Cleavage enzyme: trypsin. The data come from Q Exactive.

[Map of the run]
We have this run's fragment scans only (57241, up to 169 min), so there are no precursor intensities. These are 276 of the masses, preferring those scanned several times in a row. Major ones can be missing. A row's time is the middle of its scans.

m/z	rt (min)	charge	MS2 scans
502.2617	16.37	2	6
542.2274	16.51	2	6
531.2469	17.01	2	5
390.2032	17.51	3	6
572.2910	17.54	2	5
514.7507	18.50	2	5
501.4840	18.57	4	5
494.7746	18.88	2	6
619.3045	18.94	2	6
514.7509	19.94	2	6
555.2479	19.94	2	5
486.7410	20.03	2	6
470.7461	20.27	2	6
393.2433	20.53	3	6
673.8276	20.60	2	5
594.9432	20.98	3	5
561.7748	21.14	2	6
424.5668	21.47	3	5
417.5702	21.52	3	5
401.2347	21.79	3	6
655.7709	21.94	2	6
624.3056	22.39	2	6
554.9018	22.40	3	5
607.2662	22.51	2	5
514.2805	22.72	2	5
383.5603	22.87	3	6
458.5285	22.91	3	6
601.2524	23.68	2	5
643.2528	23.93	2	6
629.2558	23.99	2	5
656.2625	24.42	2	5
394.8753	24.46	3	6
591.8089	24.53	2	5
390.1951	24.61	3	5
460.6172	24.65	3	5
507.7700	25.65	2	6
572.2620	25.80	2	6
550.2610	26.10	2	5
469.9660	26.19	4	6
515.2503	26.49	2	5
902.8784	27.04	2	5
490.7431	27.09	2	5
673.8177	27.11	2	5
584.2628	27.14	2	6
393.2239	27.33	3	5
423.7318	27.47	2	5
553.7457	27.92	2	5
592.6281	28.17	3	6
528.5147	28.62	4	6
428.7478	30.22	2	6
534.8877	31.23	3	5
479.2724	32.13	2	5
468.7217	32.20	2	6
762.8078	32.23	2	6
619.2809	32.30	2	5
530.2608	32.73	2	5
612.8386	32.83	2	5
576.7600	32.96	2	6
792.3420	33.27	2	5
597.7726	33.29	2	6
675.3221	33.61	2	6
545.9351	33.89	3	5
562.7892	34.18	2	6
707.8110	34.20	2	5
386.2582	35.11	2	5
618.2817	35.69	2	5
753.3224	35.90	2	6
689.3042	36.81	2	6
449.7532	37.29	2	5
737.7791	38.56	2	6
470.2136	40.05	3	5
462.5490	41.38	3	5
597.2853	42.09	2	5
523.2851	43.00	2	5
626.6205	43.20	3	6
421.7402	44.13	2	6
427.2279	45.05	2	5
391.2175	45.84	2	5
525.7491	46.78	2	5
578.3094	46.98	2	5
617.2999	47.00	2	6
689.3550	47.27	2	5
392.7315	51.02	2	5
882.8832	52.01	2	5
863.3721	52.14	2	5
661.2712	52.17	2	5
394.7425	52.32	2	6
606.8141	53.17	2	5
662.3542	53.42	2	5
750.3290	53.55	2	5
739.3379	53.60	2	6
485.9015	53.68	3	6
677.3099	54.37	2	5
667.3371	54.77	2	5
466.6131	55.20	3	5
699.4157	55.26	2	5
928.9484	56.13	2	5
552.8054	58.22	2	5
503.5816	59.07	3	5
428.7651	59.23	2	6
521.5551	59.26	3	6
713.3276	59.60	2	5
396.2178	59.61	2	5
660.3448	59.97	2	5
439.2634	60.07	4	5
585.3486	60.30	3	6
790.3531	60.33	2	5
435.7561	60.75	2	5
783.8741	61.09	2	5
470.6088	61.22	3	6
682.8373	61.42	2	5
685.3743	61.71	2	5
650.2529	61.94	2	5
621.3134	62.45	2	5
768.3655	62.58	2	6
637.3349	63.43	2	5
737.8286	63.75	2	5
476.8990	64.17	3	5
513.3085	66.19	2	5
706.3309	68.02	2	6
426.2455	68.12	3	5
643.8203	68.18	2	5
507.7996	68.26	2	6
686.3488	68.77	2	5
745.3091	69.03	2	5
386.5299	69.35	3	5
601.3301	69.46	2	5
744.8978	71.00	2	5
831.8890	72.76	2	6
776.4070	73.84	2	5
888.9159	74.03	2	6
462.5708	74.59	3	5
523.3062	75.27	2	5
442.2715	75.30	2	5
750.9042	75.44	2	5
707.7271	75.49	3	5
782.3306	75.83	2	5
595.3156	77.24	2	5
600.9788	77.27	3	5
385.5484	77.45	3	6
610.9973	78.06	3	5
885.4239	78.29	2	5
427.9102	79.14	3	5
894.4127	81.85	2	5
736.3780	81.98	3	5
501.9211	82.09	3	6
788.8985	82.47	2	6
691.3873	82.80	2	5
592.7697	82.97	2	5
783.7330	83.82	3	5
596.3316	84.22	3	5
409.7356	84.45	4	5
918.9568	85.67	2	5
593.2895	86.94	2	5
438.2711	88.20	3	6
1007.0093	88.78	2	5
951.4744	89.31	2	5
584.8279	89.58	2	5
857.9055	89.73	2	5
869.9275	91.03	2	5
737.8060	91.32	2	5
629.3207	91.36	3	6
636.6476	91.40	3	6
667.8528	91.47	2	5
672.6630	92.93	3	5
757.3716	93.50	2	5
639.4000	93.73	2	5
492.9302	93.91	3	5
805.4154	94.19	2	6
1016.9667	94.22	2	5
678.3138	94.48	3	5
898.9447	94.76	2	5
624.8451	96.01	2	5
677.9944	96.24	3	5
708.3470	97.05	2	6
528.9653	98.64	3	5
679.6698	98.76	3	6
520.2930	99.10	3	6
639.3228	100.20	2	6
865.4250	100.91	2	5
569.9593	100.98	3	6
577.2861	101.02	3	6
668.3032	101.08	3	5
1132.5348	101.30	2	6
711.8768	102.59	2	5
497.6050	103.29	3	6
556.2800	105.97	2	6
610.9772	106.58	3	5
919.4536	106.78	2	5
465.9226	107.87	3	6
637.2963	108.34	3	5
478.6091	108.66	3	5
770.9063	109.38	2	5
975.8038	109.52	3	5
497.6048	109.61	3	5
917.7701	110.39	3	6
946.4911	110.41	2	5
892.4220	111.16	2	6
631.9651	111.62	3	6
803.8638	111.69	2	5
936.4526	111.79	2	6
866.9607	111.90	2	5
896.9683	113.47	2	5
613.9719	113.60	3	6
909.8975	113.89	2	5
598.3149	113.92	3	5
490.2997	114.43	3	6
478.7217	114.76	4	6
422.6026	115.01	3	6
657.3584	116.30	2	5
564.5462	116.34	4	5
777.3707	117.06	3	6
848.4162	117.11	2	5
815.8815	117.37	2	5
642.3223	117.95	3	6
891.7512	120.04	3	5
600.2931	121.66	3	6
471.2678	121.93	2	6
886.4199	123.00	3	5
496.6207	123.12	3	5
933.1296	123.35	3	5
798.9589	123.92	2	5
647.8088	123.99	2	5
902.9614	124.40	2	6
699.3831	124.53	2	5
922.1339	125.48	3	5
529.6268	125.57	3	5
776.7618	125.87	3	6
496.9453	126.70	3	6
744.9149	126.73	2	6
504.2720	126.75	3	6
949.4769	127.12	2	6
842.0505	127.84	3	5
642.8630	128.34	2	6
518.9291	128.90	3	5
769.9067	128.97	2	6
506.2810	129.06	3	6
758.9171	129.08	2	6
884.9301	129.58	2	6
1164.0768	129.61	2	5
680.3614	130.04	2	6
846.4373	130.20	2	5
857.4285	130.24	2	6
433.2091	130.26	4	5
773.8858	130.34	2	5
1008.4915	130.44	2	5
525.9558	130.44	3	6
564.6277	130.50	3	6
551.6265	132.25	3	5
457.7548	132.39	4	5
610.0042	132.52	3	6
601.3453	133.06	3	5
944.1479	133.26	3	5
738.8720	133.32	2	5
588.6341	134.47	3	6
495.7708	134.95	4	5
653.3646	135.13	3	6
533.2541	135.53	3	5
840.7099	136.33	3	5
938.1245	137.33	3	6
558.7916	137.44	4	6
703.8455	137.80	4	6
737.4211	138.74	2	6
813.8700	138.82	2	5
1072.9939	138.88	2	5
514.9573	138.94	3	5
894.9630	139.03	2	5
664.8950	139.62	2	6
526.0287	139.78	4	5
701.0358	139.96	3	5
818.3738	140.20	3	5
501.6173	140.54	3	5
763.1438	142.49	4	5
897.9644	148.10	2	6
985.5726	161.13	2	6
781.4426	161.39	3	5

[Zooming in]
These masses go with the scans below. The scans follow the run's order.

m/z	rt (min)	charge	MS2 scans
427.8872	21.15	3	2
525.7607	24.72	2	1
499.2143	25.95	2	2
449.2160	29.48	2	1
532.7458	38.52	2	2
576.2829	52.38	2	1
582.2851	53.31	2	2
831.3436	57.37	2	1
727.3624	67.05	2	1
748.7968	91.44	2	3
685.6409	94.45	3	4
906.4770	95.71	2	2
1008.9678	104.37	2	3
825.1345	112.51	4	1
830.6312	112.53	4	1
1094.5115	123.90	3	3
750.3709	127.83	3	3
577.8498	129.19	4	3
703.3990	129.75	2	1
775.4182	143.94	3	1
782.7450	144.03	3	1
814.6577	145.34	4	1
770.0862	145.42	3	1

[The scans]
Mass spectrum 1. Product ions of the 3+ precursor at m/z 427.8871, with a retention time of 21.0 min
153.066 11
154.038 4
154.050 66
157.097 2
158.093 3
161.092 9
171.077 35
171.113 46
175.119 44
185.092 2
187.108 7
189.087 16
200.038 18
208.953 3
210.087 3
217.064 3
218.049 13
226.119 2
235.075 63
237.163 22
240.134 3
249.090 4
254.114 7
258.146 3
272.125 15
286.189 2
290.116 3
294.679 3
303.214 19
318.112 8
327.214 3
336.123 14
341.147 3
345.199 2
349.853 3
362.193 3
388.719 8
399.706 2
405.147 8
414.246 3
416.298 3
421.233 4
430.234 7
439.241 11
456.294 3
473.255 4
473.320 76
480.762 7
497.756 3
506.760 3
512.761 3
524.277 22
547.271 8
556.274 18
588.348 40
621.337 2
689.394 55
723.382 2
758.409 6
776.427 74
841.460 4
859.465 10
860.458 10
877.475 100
What each peak is: 175.12 y1, 303.21 y2, 416.30 y3, 473.32 y4, 237.16 y4^2+, 588.35 y5, 294.68 y5^2+, 689.39 y6, 345.20 y6^2+, 776.43 y7, 388.72 y7^2+, 877.48 y8, 439.24 y8^2+, 512.76 y9^2+, 556.27 y10^2+, 171.11 b2, 258.15 b3, 158.09 y1-NH3, 286.19 y2-NH3, 456.29 y4-NH3, 859.47 y8-H2O, 430.23 y8-H2O^2+, 480.76 y9-CH4SO^2+, 524.28 y10-CH4SO^2+, 547.27 y10-H2O^2+, 240.13 b3-H2O, 161.09 int TS-CO, 171.08 int TS-H2O, 187.11 int VS, 189.09 int TS, 217.06 int SM(+15.99)-H2O, 235.08 int SM(+15.99), 249.09 int M(+15.99)T, 318.11 int SM(+15.99)T-H2O, 336.12 int SM(+15.99)T
Best match: AVSM(+15.99)TSTDGLKR (confident)

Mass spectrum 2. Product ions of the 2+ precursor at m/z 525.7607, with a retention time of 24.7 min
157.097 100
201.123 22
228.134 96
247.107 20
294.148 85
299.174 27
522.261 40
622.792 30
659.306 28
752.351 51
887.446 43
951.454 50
What each peak is: 522.26 y4, 752.35 y6, 951.45 y9, 157.10 b2, 228.13 b3, 299.17 b4
Best match: VGAATETE(+14.02)MK (likely); or VGAATETEMK(+14.02) (unlikely)

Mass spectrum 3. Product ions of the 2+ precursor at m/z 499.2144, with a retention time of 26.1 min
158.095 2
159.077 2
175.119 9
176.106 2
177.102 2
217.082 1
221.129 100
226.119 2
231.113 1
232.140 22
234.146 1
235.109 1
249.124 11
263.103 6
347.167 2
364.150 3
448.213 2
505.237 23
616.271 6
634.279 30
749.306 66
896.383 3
What each peak is: -
Best match: not identified

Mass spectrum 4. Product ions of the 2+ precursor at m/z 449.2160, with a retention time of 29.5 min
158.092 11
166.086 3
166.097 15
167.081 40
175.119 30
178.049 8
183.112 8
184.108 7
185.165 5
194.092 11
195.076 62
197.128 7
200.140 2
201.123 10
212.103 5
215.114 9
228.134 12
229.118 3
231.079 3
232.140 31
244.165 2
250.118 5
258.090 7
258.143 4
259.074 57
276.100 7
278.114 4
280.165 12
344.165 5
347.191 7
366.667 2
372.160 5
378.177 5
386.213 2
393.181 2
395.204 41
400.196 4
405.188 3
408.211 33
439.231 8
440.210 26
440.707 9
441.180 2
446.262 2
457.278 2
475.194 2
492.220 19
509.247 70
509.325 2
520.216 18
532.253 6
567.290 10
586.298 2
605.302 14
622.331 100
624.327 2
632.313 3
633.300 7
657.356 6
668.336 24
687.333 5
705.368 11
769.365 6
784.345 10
What each peak is: 175.12 y1, 232.14 y2, 395.20 y3, 509.25 y4, 622.33 y5, 769.37 y6, 276.10 b2, 158.09 y1-NH3, 215.11 y2-NH3, 378.18 y3-NH3, 492.22 y4-NH3, 605.30 y5-NH3, 705.37 y6-CH4SO, 212.10 b2-CH4SO, 258.09 b2-H2O, 259.07 b2-NH3, 372.16 b3-NH3, 439.23 b4-CH4SO, 440.21 precursor-H2O^2+, 440.71 precursor-NH3^2+, 200.14 int LN-CO, 228.13 int LN, 250.12 int NY-CO, 278.11 int NY
Best match: QM(+15.99)LNYGR (confident)

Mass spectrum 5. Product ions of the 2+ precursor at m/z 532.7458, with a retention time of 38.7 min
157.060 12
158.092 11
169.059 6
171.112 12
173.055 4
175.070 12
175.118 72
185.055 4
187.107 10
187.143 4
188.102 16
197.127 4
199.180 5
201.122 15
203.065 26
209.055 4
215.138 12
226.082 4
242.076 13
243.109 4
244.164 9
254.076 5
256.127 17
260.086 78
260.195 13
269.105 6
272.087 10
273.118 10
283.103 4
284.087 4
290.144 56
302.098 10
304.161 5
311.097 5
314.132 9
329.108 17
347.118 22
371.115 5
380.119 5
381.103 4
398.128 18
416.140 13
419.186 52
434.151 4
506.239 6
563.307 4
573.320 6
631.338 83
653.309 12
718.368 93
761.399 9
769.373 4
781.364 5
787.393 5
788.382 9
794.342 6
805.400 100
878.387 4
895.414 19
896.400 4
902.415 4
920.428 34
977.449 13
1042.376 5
What each peak is: 175.12 y1, 290.14 y2, 419.19 y3, 631.34 y5, 718.37 y6, 805.40 y7, 920.43 y8, 977.45 y9, 260.09 b3, 347.12 b4, 434.15 b5, 158.09 y1-NH3, 273.12 y2-NH3, 787.39 y7-H2O, 902.42 y8-H2O, 242.08 b3-H2O, 329.11 b4-H2O, 416.14 b5-H2O, 157.06 int SS-H2O, 173.06 int GD, 175.07 int SS, 185.06 int DS-H2O, 187.11 int SV, 203.07 int DS
Best match: SGDSSVLEDR (confident)

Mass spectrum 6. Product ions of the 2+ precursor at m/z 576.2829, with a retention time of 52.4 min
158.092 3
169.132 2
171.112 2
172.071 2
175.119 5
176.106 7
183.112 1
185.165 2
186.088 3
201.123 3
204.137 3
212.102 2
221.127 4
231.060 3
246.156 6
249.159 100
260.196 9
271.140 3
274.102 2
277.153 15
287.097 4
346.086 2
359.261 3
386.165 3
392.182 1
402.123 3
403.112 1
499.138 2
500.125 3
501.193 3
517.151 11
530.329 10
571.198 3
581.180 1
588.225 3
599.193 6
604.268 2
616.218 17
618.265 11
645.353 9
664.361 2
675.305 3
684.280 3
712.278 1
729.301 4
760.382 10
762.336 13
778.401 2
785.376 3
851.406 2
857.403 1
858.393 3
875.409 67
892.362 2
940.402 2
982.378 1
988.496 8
What each peak is: 260.20 y2, 359.26 y3, 530.33 y5, 645.35 y6, 760.38 y7, 875.41 y8, 988.50 y9, 277.15 b2, 392.18 b3, 892.36 b8, 857.40 y8-H2O, 858.39 y8-NH3, 249.16 a2, 172.07 int GN, 231.06 int DD, 271.14 int GNV, 287.10 int DGN, 346.09 int DDD, 386.17 int DGNV, 402.12 int DDGN
Best match: YIDDDGNVIK (confident)

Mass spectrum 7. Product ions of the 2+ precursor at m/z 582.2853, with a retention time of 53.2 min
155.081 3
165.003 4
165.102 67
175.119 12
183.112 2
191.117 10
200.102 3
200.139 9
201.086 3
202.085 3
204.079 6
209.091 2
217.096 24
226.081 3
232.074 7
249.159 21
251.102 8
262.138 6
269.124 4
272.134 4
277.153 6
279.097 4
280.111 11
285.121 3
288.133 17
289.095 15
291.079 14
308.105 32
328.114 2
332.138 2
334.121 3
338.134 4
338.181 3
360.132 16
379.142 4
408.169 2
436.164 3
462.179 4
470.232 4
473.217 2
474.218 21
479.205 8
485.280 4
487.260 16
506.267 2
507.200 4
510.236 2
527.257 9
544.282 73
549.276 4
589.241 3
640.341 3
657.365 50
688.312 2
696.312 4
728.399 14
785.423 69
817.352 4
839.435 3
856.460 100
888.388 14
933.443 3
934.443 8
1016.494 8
What each peak is: -
Best match: no reliable match

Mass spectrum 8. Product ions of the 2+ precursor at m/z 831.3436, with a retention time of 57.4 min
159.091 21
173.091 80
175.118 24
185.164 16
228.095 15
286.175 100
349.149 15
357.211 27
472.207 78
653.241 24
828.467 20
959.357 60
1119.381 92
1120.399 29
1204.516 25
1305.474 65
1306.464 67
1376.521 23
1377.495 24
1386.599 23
What each peak is: 175.12 y1, 472.21 y3, 959.36 y7, 1119.38 y8, 1305.47 y9, 653.24 y9^2+, 1376.52 y10, 173.09 b2, 286.18 b3, 357.21 b4, 159.09 imm(W)
Best match: TALAWC(+57.02)NEEDHC(+57.02)R (confident)

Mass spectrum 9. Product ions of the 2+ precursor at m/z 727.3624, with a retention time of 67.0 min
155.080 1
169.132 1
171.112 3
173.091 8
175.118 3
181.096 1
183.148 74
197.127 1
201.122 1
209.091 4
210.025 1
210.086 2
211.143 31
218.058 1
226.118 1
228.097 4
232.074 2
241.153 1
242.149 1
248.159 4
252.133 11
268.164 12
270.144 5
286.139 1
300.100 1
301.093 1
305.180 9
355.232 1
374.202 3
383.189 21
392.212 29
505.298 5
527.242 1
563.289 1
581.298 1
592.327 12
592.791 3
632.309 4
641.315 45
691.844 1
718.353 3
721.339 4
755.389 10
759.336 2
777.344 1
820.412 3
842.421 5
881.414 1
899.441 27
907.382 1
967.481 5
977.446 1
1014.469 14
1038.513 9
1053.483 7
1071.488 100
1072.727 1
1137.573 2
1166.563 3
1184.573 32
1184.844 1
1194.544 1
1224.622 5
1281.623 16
What each peak is: -
Best match: unknown

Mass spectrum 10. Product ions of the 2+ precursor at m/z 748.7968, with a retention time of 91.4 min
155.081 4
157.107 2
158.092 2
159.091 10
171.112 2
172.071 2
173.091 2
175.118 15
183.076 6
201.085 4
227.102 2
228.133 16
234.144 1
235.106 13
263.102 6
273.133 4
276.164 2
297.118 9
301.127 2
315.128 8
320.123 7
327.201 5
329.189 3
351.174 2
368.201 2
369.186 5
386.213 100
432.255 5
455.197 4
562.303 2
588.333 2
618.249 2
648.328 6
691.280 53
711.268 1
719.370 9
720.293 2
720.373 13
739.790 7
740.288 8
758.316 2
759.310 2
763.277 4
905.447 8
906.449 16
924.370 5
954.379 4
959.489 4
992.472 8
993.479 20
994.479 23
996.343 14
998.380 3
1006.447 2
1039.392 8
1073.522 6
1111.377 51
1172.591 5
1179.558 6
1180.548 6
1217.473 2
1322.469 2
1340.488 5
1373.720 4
What each peak is: -
Best match: unidentified

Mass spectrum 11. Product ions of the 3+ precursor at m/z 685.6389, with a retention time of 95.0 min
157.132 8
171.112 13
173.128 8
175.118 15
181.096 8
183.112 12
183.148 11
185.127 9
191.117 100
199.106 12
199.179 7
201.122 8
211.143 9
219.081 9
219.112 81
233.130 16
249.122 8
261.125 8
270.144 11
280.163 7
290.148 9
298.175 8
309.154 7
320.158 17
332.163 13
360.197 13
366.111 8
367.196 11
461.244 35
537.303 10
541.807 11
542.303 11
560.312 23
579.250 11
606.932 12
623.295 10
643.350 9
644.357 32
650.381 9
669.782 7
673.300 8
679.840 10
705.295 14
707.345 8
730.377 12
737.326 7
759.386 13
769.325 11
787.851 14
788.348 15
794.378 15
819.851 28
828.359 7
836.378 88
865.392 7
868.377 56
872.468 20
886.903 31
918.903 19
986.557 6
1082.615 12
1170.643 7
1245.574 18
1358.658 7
What each peak is: 175.12 y1, 360.20 y3, 461.24 y4, 560.31 y5, 707.35 y6, 794.38 y7, 669.78 y11^2+, 705.30 y12^2+, 769.33 y13^2+, 819.85 y14^2+, 868.38 y15^2+, 579.25 y15^3+, 918.90 y16^2+, 219.11 b2, 320.16 b3, 542.30 y5-H2O, 643.35 y6-CH4SO, 730.38 y7-CH4SO, 673.30 y12-CH4SO^2+, 737.33 y13-CH4SO^2+, 787.85 y14-CH4SO^2+, 836.38 y15-CH4SO^2+, 886.90 y16-CH4SO^2+, 191.12 a2, 171.11 int TP-CO, 173.13 int VT-CO, 181.10 int TP-H2O, 183.11 int VT-H2O, 199.11 int TP, 201.12 int VT, 249.12 int FT, 788.35 y14-CH4SO^2+ isotope
Best match: AFTPTQAEETYSM(+15.99)VTANR plus a sodium ion in place of a proton (+21.982 Da), site not determined (probable)

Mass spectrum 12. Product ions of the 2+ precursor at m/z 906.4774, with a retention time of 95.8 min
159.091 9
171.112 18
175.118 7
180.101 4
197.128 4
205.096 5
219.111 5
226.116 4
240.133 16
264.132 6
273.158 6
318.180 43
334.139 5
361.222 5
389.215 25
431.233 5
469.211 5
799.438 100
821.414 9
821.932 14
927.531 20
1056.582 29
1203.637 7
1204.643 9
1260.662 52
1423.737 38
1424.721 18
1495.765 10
What each peak is: 175.12 y1, 431.23 y3, 799.44 y7, 927.53 y8, 1056.58 y9, 1203.64 y10, 1260.66 y11, 1423.74 y12, 821.41 y14^2+, 171.11 b2, 318.18 b3, 389.22 b4, 361.22 a4, 205.10 int GF, 219.11 int FA, 334.14 int GFE, 1204.64 y10 isotope
Best match: GIFAYGFEKPSAIQQR (confident)

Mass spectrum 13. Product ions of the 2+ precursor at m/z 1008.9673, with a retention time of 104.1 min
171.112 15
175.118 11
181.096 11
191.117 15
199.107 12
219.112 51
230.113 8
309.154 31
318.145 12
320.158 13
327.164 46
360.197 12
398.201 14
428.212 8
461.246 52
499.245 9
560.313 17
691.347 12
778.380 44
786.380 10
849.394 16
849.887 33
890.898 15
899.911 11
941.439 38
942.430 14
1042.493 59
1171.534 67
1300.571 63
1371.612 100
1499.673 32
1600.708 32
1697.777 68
Relative to scan 11, the neutral mass is about 37.97 Da lighter. The peaks in common include that scan's b2, b3, y1, y3, y4 and y5. Shifted by that mass, divided by the ion's charge: scan 11's y15^2+ to 849.39, y16^2+ to 899.91.
What each peak is: 175.12 y1, 360.20 y3, 461.25 y4, 560.31 y5, 691.35 y6, 778.38 y7, 941.44 y8, 1042.49 y9, 1171.53 y10, 1300.57 y11, 1371.61 y12, 1499.67 y13, 1600.71 y14, 1697.78 y15, 849.39 y15^2+, 899.91 y16^2+, 219.11 b2, 320.16 b3, 890.90 y16-H2O^2+, 191.12 a2, 171.11 int TP-CO, 181.10 int TP-H2O, 199.11 int TP, 230.11 int TQ, 309.15 int PTQ-H2O, 318.15 int SMV, 327.16 int PTQ, 398.20 int PTQA, 428.21 int TPTQ
Best match: AFTPTQAEETYSMVTANR (confident)

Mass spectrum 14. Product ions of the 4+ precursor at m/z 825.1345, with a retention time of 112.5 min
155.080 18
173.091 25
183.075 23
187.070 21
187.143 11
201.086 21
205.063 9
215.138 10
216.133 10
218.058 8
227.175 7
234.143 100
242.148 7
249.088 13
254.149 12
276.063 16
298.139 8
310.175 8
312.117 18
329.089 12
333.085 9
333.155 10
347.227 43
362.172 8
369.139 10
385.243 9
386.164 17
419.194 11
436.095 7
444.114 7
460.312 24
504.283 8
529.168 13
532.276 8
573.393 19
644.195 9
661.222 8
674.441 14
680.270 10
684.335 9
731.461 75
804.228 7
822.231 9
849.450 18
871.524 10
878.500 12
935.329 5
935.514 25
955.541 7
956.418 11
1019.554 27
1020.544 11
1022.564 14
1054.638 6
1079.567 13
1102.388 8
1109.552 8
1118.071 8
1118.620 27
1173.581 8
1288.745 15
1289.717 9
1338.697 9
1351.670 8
What each peak is: 234.14 y2, 347.23 y3, 460.31 y4, 573.39 y5, 674.44 y6, 731.46 y7, 878.50 y8, 935.51 y9, 1022.56 y10, 1079.57 y11, 1351.67 y15, 1118.07 y23^2+, 201.09 b2, 822.23 b7, 935.33 b8, 216.13 y2-H2O, 871.52 y9-CH4SO, 1109.55 y23-NH3^2+, 1173.58 y24-NH3^2+, 183.08 b2-H2O, 312.12 b3-H2O, 369.14 b4-H2O, 529.17 b5-H2O, 644.20 b6-H2O, 804.23 b7-H2O, 1102.39 b10-H2O, 173.09 a2, 187.07 int EG, 187.14 int LT-CO, 205.06 int GM(+15.99), 215.14 int LT, 218.06 int GC(+57.02), 227.18 int LL, 242.15 int LQ, 276.06 int C(+57.02)D, 333.09 int GC(+57.02)D, 333.16 int QGF, 385.24 int GTLL, 419.19 int M(+15.99)GTL, 436.10 int C(+57.02)DC(+57.02)
Best match: EAEGC(+57.02)DC(+57.02)LQGFQLTHSLGGGTGSGM(+15.99)GTLLISK (probable)

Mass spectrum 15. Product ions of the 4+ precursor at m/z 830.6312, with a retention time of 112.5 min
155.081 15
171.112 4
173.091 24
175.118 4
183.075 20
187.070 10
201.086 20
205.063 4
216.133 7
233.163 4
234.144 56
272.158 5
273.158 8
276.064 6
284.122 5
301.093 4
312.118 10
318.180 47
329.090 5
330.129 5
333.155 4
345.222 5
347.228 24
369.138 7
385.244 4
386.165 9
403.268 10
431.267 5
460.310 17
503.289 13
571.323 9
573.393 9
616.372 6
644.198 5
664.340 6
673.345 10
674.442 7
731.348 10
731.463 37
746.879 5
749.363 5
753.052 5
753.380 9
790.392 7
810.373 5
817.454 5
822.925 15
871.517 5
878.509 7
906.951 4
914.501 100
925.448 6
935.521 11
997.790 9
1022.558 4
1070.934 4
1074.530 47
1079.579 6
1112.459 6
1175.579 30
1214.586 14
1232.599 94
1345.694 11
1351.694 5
What each peak is: 234.14 y2, 347.23 y3, 460.31 y4, 573.39 y5, 674.44 y6, 731.46 y7, 878.51 y8, 935.52 y9, 1022.56 y10, 1079.58 y11, 1351.69 y15, 201.09 b2, 330.13 b3, 216.13 y2-H2O, 871.52 y9-CH4SO, 183.08 b2-H2O, 312.12 b3-H2O, 369.14 b4-H2O, 1112.46 b21-NH3^2+, 173.09 a2, 272.16 int GTL, 333.16 int QGF, 385.24 int GTLL
Best match: EAEGC(+57.02)DC(+57.02)LQGFQLTHSLGGGTGSGM(+15.99)GTLLISK and a sodium ion in place of a proton (+21.982 Da), position not fixed by the fragments (possible)

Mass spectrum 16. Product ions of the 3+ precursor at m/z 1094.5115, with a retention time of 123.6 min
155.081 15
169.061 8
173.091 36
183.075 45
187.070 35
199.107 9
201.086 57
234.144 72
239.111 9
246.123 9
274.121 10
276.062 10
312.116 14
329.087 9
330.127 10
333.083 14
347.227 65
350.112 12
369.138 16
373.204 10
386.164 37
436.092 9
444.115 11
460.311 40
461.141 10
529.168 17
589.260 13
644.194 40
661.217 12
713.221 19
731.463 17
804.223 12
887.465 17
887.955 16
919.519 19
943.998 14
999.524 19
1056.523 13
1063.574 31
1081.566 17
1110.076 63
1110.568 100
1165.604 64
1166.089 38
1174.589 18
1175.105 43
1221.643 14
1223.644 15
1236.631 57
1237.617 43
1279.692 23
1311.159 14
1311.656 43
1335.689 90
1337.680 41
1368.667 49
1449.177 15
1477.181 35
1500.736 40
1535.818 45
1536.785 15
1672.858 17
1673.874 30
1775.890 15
Compared with scan 14, this peptide measures about 16.00 Da lighter. Shared peaks include scan 14's b2, y2, y3, y4 and y7. Moved by the same mass, divided by the ion's charge: that scan's y9 to 919.52, y11 to 1063.57, y15 to 1335.69, y23^2+ to 1110.08.
What each peak is: 234.14 y2, 347.23 y3, 460.31 y4, 731.46 y7, 919.52 y9, 1063.57 y11, 1221.64 y13, 1335.69 y15, 1535.82 y17, 1672.86 y18, 887.47 y19^2+, 944.00 y20^2+, 1081.57 y22^2+, 1110.08 y23^2+, 201.09 b2, 330.13 b3, 999.52 y21-NH3^2+, 183.08 b2-H2O, 312.12 b3-H2O, 369.14 b4-H2O, 529.17 b5-H2O, 644.19 b6-H2O, 804.22 b7-H2O, 173.09 a2, 169.06 int EG-H2O, 187.07 int EG, 239.11 int TH, 274.12 int C(+57.02)L, 276.06 int C(+57.02)D, 333.08 int GC(+57.02)D, 436.09 int C(+57.02)DC(+57.02), 1673.87 y18 isotope
Best match: EAEGC(+57.02)DC(+57.02)LQGFQLTHSLGGGTGSGMGTLLISK (confident)

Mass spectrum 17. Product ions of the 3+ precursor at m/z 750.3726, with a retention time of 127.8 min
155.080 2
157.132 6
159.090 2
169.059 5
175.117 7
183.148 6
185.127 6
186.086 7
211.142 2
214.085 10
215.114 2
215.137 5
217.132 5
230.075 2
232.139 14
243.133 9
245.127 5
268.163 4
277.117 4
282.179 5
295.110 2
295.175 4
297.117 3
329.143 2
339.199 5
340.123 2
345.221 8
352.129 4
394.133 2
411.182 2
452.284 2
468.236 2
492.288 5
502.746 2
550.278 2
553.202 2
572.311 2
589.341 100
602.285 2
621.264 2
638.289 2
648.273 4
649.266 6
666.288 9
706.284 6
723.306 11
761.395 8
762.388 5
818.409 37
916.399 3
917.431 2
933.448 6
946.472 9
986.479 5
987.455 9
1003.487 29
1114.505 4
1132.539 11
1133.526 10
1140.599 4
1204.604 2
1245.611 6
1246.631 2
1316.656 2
What each peak is: 175.12 y1, 232.14 y2, 345.22 y3, 492.29 y4, 589.34 y5, 295.18 y5^2+, 761.40 y7, 818.41 y8, 946.47 y9, 1003.49 y10, 1132.54 y11, 1245.61 y12, 1316.66 y13, 352.13 b3, 553.20 b5, 666.29 b6, 723.31 b7, 933.45 b9, 215.11 y2-NH3, 572.31 y5-NH3, 1114.51 y11-H2O, 602.29 b6-CH4SO, 648.27 b6-H2O, 649.27 b6-NH3, 706.28 b7-NH3, 986.48 b10-H2O, 987.46 b10-NH3, 638.29 a6, 155.08 int GP, 157.13 int LA-CO, 183.15 int PL-CO, 185.13 int LA, 186.09 int GQ, 211.14 int PL, 215.14 int LE-CO, 217.13 int PF-CO, 230.08 int GGD, 243.13 int LE, 245.13 int PF, 268.16 int IGP, 282.18 int PLA, 339.20 int GPLA
Best match: FGM(+15.99)SNIGPLALEGQGGDPFLGR (confident)

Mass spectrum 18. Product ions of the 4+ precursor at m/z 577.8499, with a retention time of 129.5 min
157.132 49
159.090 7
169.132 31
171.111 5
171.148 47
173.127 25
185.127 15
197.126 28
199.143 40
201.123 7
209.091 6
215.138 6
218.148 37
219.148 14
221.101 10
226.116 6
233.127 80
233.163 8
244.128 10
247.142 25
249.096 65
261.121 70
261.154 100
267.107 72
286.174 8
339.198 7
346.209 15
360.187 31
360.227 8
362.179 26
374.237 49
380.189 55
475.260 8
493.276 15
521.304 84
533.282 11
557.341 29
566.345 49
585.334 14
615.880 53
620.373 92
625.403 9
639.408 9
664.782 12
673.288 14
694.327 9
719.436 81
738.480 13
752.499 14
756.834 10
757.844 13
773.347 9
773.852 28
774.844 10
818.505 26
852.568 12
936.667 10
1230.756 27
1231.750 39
What each peak is: -
Best match: no confident match

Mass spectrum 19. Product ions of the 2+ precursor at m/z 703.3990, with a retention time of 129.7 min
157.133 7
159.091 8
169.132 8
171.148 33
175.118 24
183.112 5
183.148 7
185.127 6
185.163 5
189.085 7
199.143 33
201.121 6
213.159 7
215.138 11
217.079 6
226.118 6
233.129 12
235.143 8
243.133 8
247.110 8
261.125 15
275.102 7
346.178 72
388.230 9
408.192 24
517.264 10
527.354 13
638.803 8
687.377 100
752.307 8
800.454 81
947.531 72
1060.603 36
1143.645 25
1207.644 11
What each peak is: -
Best match: no peptide assigned

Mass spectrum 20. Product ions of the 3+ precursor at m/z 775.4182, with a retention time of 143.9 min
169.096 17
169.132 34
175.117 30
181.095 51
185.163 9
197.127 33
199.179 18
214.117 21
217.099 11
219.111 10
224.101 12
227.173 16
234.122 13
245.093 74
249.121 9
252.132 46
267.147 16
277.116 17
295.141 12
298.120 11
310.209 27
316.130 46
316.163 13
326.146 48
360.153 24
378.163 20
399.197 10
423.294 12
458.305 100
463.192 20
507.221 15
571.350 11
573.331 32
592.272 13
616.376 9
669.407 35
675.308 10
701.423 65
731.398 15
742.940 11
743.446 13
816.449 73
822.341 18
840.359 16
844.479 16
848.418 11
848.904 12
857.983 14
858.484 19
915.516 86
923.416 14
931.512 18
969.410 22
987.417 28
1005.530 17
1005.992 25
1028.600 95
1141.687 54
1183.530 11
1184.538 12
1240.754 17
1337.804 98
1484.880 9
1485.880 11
What each peak is: 175.12 y1, 458.31 y4, 573.33 y5, 701.42 y6, 816.45 y7, 915.52 y8, 1028.60 y9, 1141.69 y10, 571.35 y10^2+, 1240.75 y11, 1337.80 y12, 669.41 y12^2+, 1484.88 y13, 742.94 y13^2+, 857.98 y15^2+, 931.51 y16^2+, 245.09 b2, 316.13 b3, 463.19 b4, 840.36 b7, 987.42 b8, 1183.53 b10, 181.10 b2-CH4SO, 252.13 b3-CH4SO, 298.12 b3-H2O, 399.20 b4-CH4SO, 675.31 b6-CH4SO, 822.34 b7-H2O, 923.42 b8-CH4SO, 969.41 b8-H2O, 217.10 a2, 169.10 int PA, 169.13 int PV-CO, 197.13 int PV, 199.18 int IL-CO, 219.11 int AF, 227.17 int IL, 249.12 int TF, 267.15 int FF-CO, 277.12 int FE, 295.14 int FF, 310.21 int PVI, 316.16 int PAF, 360.15 int FET-H2O, 378.16 int FET, 423.29 int PVIL, 592.27 int PAFFE, 743.45 y13^2+ isotope, 858.48 y15^2+ isotope, 1184.54 b10 isotope, 1485.88 y13 isotope
Best match: M(+15.99)PAFFETFPVILVDKDGIIR (confident)

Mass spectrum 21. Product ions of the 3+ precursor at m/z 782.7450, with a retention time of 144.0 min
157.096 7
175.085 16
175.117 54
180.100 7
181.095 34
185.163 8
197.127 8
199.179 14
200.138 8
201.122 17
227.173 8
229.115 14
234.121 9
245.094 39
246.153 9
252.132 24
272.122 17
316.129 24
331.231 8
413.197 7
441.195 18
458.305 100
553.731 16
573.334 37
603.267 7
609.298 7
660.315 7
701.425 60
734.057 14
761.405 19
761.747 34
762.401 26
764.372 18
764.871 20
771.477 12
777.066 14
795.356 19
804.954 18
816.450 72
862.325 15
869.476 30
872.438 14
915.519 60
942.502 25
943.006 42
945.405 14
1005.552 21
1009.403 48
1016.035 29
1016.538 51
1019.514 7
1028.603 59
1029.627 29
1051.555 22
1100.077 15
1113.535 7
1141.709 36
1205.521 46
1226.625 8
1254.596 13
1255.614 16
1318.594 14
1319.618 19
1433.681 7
Compared with scan 20, the neutral mass is about 21.98 Da heavier. The peaks in common include scan 20's b3, y1, y4, y5, y6, y7, y8 and y9. Moved by the same mass, divided by the ion's charge: that scan's b7 to 862.33, b8 to 1009.40, b10 to 1205.52, y16^2+ to 942.50.
What each peak is: 175.12 y1, 458.31 y4, 573.33 y5, 701.43 y6, 816.45 y7, 915.52 y8, 1028.60 y9, 942.50 y16^2+, 1016.04 y17^2+, 1051.56 y18^2+, 1100.08 y19^2+, 245.09 b2, 316.13 b3, 862.33 b7, 1009.40 b8, 1205.52 b10, 1318.59 b11, 181.10 b2-CH4SO, 252.13 b3-CH4SO, 945.41 b8-CH4SO, 761.41 precursor-CH4SO^3+, 777.07 precursor-NH3^3+, 197.13 int PV, 199.18 int IL-CO, 227.17 int IL, 943.01 y16^2+ isotope, 1016.54 y17^2+ isotope
Best match: M(+15.99)PAFFETFPVILVDKDGIIR, carrying a sodium ion in place of a proton (+21.982 Da) at an undetermined site (probable)

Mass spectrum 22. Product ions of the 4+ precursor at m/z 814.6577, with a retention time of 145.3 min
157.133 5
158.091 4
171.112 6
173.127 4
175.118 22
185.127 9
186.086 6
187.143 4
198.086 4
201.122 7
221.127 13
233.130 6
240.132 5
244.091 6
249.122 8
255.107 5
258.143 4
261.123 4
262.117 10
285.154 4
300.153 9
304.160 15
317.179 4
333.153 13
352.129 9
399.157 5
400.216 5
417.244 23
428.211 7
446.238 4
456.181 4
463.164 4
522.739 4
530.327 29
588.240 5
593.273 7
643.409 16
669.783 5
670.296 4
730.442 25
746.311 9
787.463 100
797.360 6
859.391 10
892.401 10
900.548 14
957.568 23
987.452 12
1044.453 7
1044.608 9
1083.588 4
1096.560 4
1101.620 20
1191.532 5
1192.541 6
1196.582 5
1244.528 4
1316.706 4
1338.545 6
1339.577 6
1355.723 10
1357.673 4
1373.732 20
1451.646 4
What each peak is: 175.12 y1, 304.16 y2, 417.24 y3, 530.33 y4, 643.41 y5, 730.44 y6, 787.46 y7, 900.55 y8, 957.57 y9, 1044.61 y10, 1101.62 y11, 1316.71 y14, 1373.73 y15, 1451.65 b13, 158.09 y1-NH3, 400.22 y3-NH3, 1355.72 y15-H2O, 171.11 int GL, 173.13 int SL-CO, 186.09 int QG, 201.12 int SL, 240.13 int SGL-H2O, 258.14 int SGL, 262.12 int FN, 285.15 int NAV, 333.15 int QGF, 352.13 int GFM(+15.99), 446.24 int LQGF
Best match: LVDNC(+57.02)TGLQGFM(+15.99)VFNAVGGGTGSGLGSLLLER (probable)

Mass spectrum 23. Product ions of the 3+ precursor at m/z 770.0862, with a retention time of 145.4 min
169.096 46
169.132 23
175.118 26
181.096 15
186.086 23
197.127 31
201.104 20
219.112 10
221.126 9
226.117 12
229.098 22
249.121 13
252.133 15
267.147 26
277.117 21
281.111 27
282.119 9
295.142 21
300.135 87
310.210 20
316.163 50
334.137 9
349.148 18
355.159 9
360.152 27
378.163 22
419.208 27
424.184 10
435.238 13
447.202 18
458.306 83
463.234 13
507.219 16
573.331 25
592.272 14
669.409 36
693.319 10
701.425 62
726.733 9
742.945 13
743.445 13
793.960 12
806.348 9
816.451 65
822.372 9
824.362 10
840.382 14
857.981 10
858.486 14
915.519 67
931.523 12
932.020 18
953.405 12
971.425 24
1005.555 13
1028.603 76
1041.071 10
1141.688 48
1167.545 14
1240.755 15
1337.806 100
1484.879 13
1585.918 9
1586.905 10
Against scan 20, the neutral mass is about 16.00 Da lighter. The peaks in common include scan 20's y10, y11, y12, y12^2+, y13, y13^2+, y15^2+ and y16^2+. Moved by the same mass: scan 20's b2 to 229.10, b3 to 300.14, b4 to 447.20, b7 to 824.36, b8 to 971.43.
What each peak is: 175.12 y1, 458.31 y4, 573.33 y5, 701.43 y6, 816.45 y7, 915.52 y8, 1028.60 y9, 1141.69 y10, 1240.76 y11, 1337.81 y12, 669.41 y12^2+, 1484.88 y13, 742.95 y13^2+, 1585.92 y14, 857.98 y15^2+, 931.52 y16^2+, 229.10 b2, 300.14 b3, 447.20 b4, 824.36 b7, 971.43 b8, 1167.55 b10, 806.35 b7-H2O, 201.10 a2, 419.21 a4, 169.10 int PA, 169.13 int PV-CO, 197.13 int PV, 219.11 int AF, 221.13 int TF-CO, 249.12 int TF, 267.15 int FF-CO, 277.12 int FE, 295.14 int FF, 310.21 int PVI, 316.16 int PAF, 360.15 int FET-H2O, 378.16 int FET, 424.18 int FFE, 463.23 int PAFF, 592.27 int PAFFE, 693.32 int PAFFET, 743.45 y13^2+ isotope, 858.49 y15^2+ isotope, 932.02 y16^2+ isotope
Best match: MPAFFETFPVILVDKDGIIR (confident)

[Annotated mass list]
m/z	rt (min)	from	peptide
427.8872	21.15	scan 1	AVSM(+15.99)TSTDGLKR
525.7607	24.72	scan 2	VGAATETE(+14.02)MK (site uncertain)
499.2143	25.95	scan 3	unknown
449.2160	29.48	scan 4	QM(+15.99)LNYGR
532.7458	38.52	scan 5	SGDSSVLEDR
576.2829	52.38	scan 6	YIDDDGNVIK
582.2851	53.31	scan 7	unknown
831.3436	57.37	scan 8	TALAWC(+57.02)NEEDHC(+57.02)R
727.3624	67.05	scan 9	unknown
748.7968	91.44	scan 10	unknown
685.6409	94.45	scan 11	AFTPTQAEETYSM(+15.99)VTANR and a sodium ion in place of a proton (+21.982 Da), position not fixed by the fragments
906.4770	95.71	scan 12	GIFAYGFEKPSAIQQR
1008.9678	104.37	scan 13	AFTPTQAEETYSMVTANR
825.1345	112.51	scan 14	EAEGC(+57.02)DC(+57.02)LQGFQLTHSLGGGTGSGM(+15.99)GTLLISK
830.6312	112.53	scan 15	EAEGC(+57.02)DC(+57.02)LQGFQLTHSLGGGTGSGM(+15.99)GTLLISK + a sodium ion in place of a proton (+21.982 Da) (site open) (only a guess)
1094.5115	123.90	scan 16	EAEGC(+57.02)DC(+57.02)LQGFQLTHSLGGGTGSGMGTLLISK
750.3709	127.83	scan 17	FGM(+15.99)SNIGPLALEGQGGDPFLGR
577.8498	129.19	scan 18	unknown
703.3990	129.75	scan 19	unknown
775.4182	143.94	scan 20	M(+15.99)PAFFETFPVILVDKDGIIR
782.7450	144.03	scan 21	M(+15.99)PAFFETFPVILVDKDGIIR, carrying a sodium ion in place of a proton (+21.982 Da) at an undetermined site
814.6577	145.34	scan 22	LVDNC(+57.02)TGLQGFM(+15.99)VFNAVGGGTGSGLGSLLLER
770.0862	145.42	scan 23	MPAFFETFPVILVDKDGIIR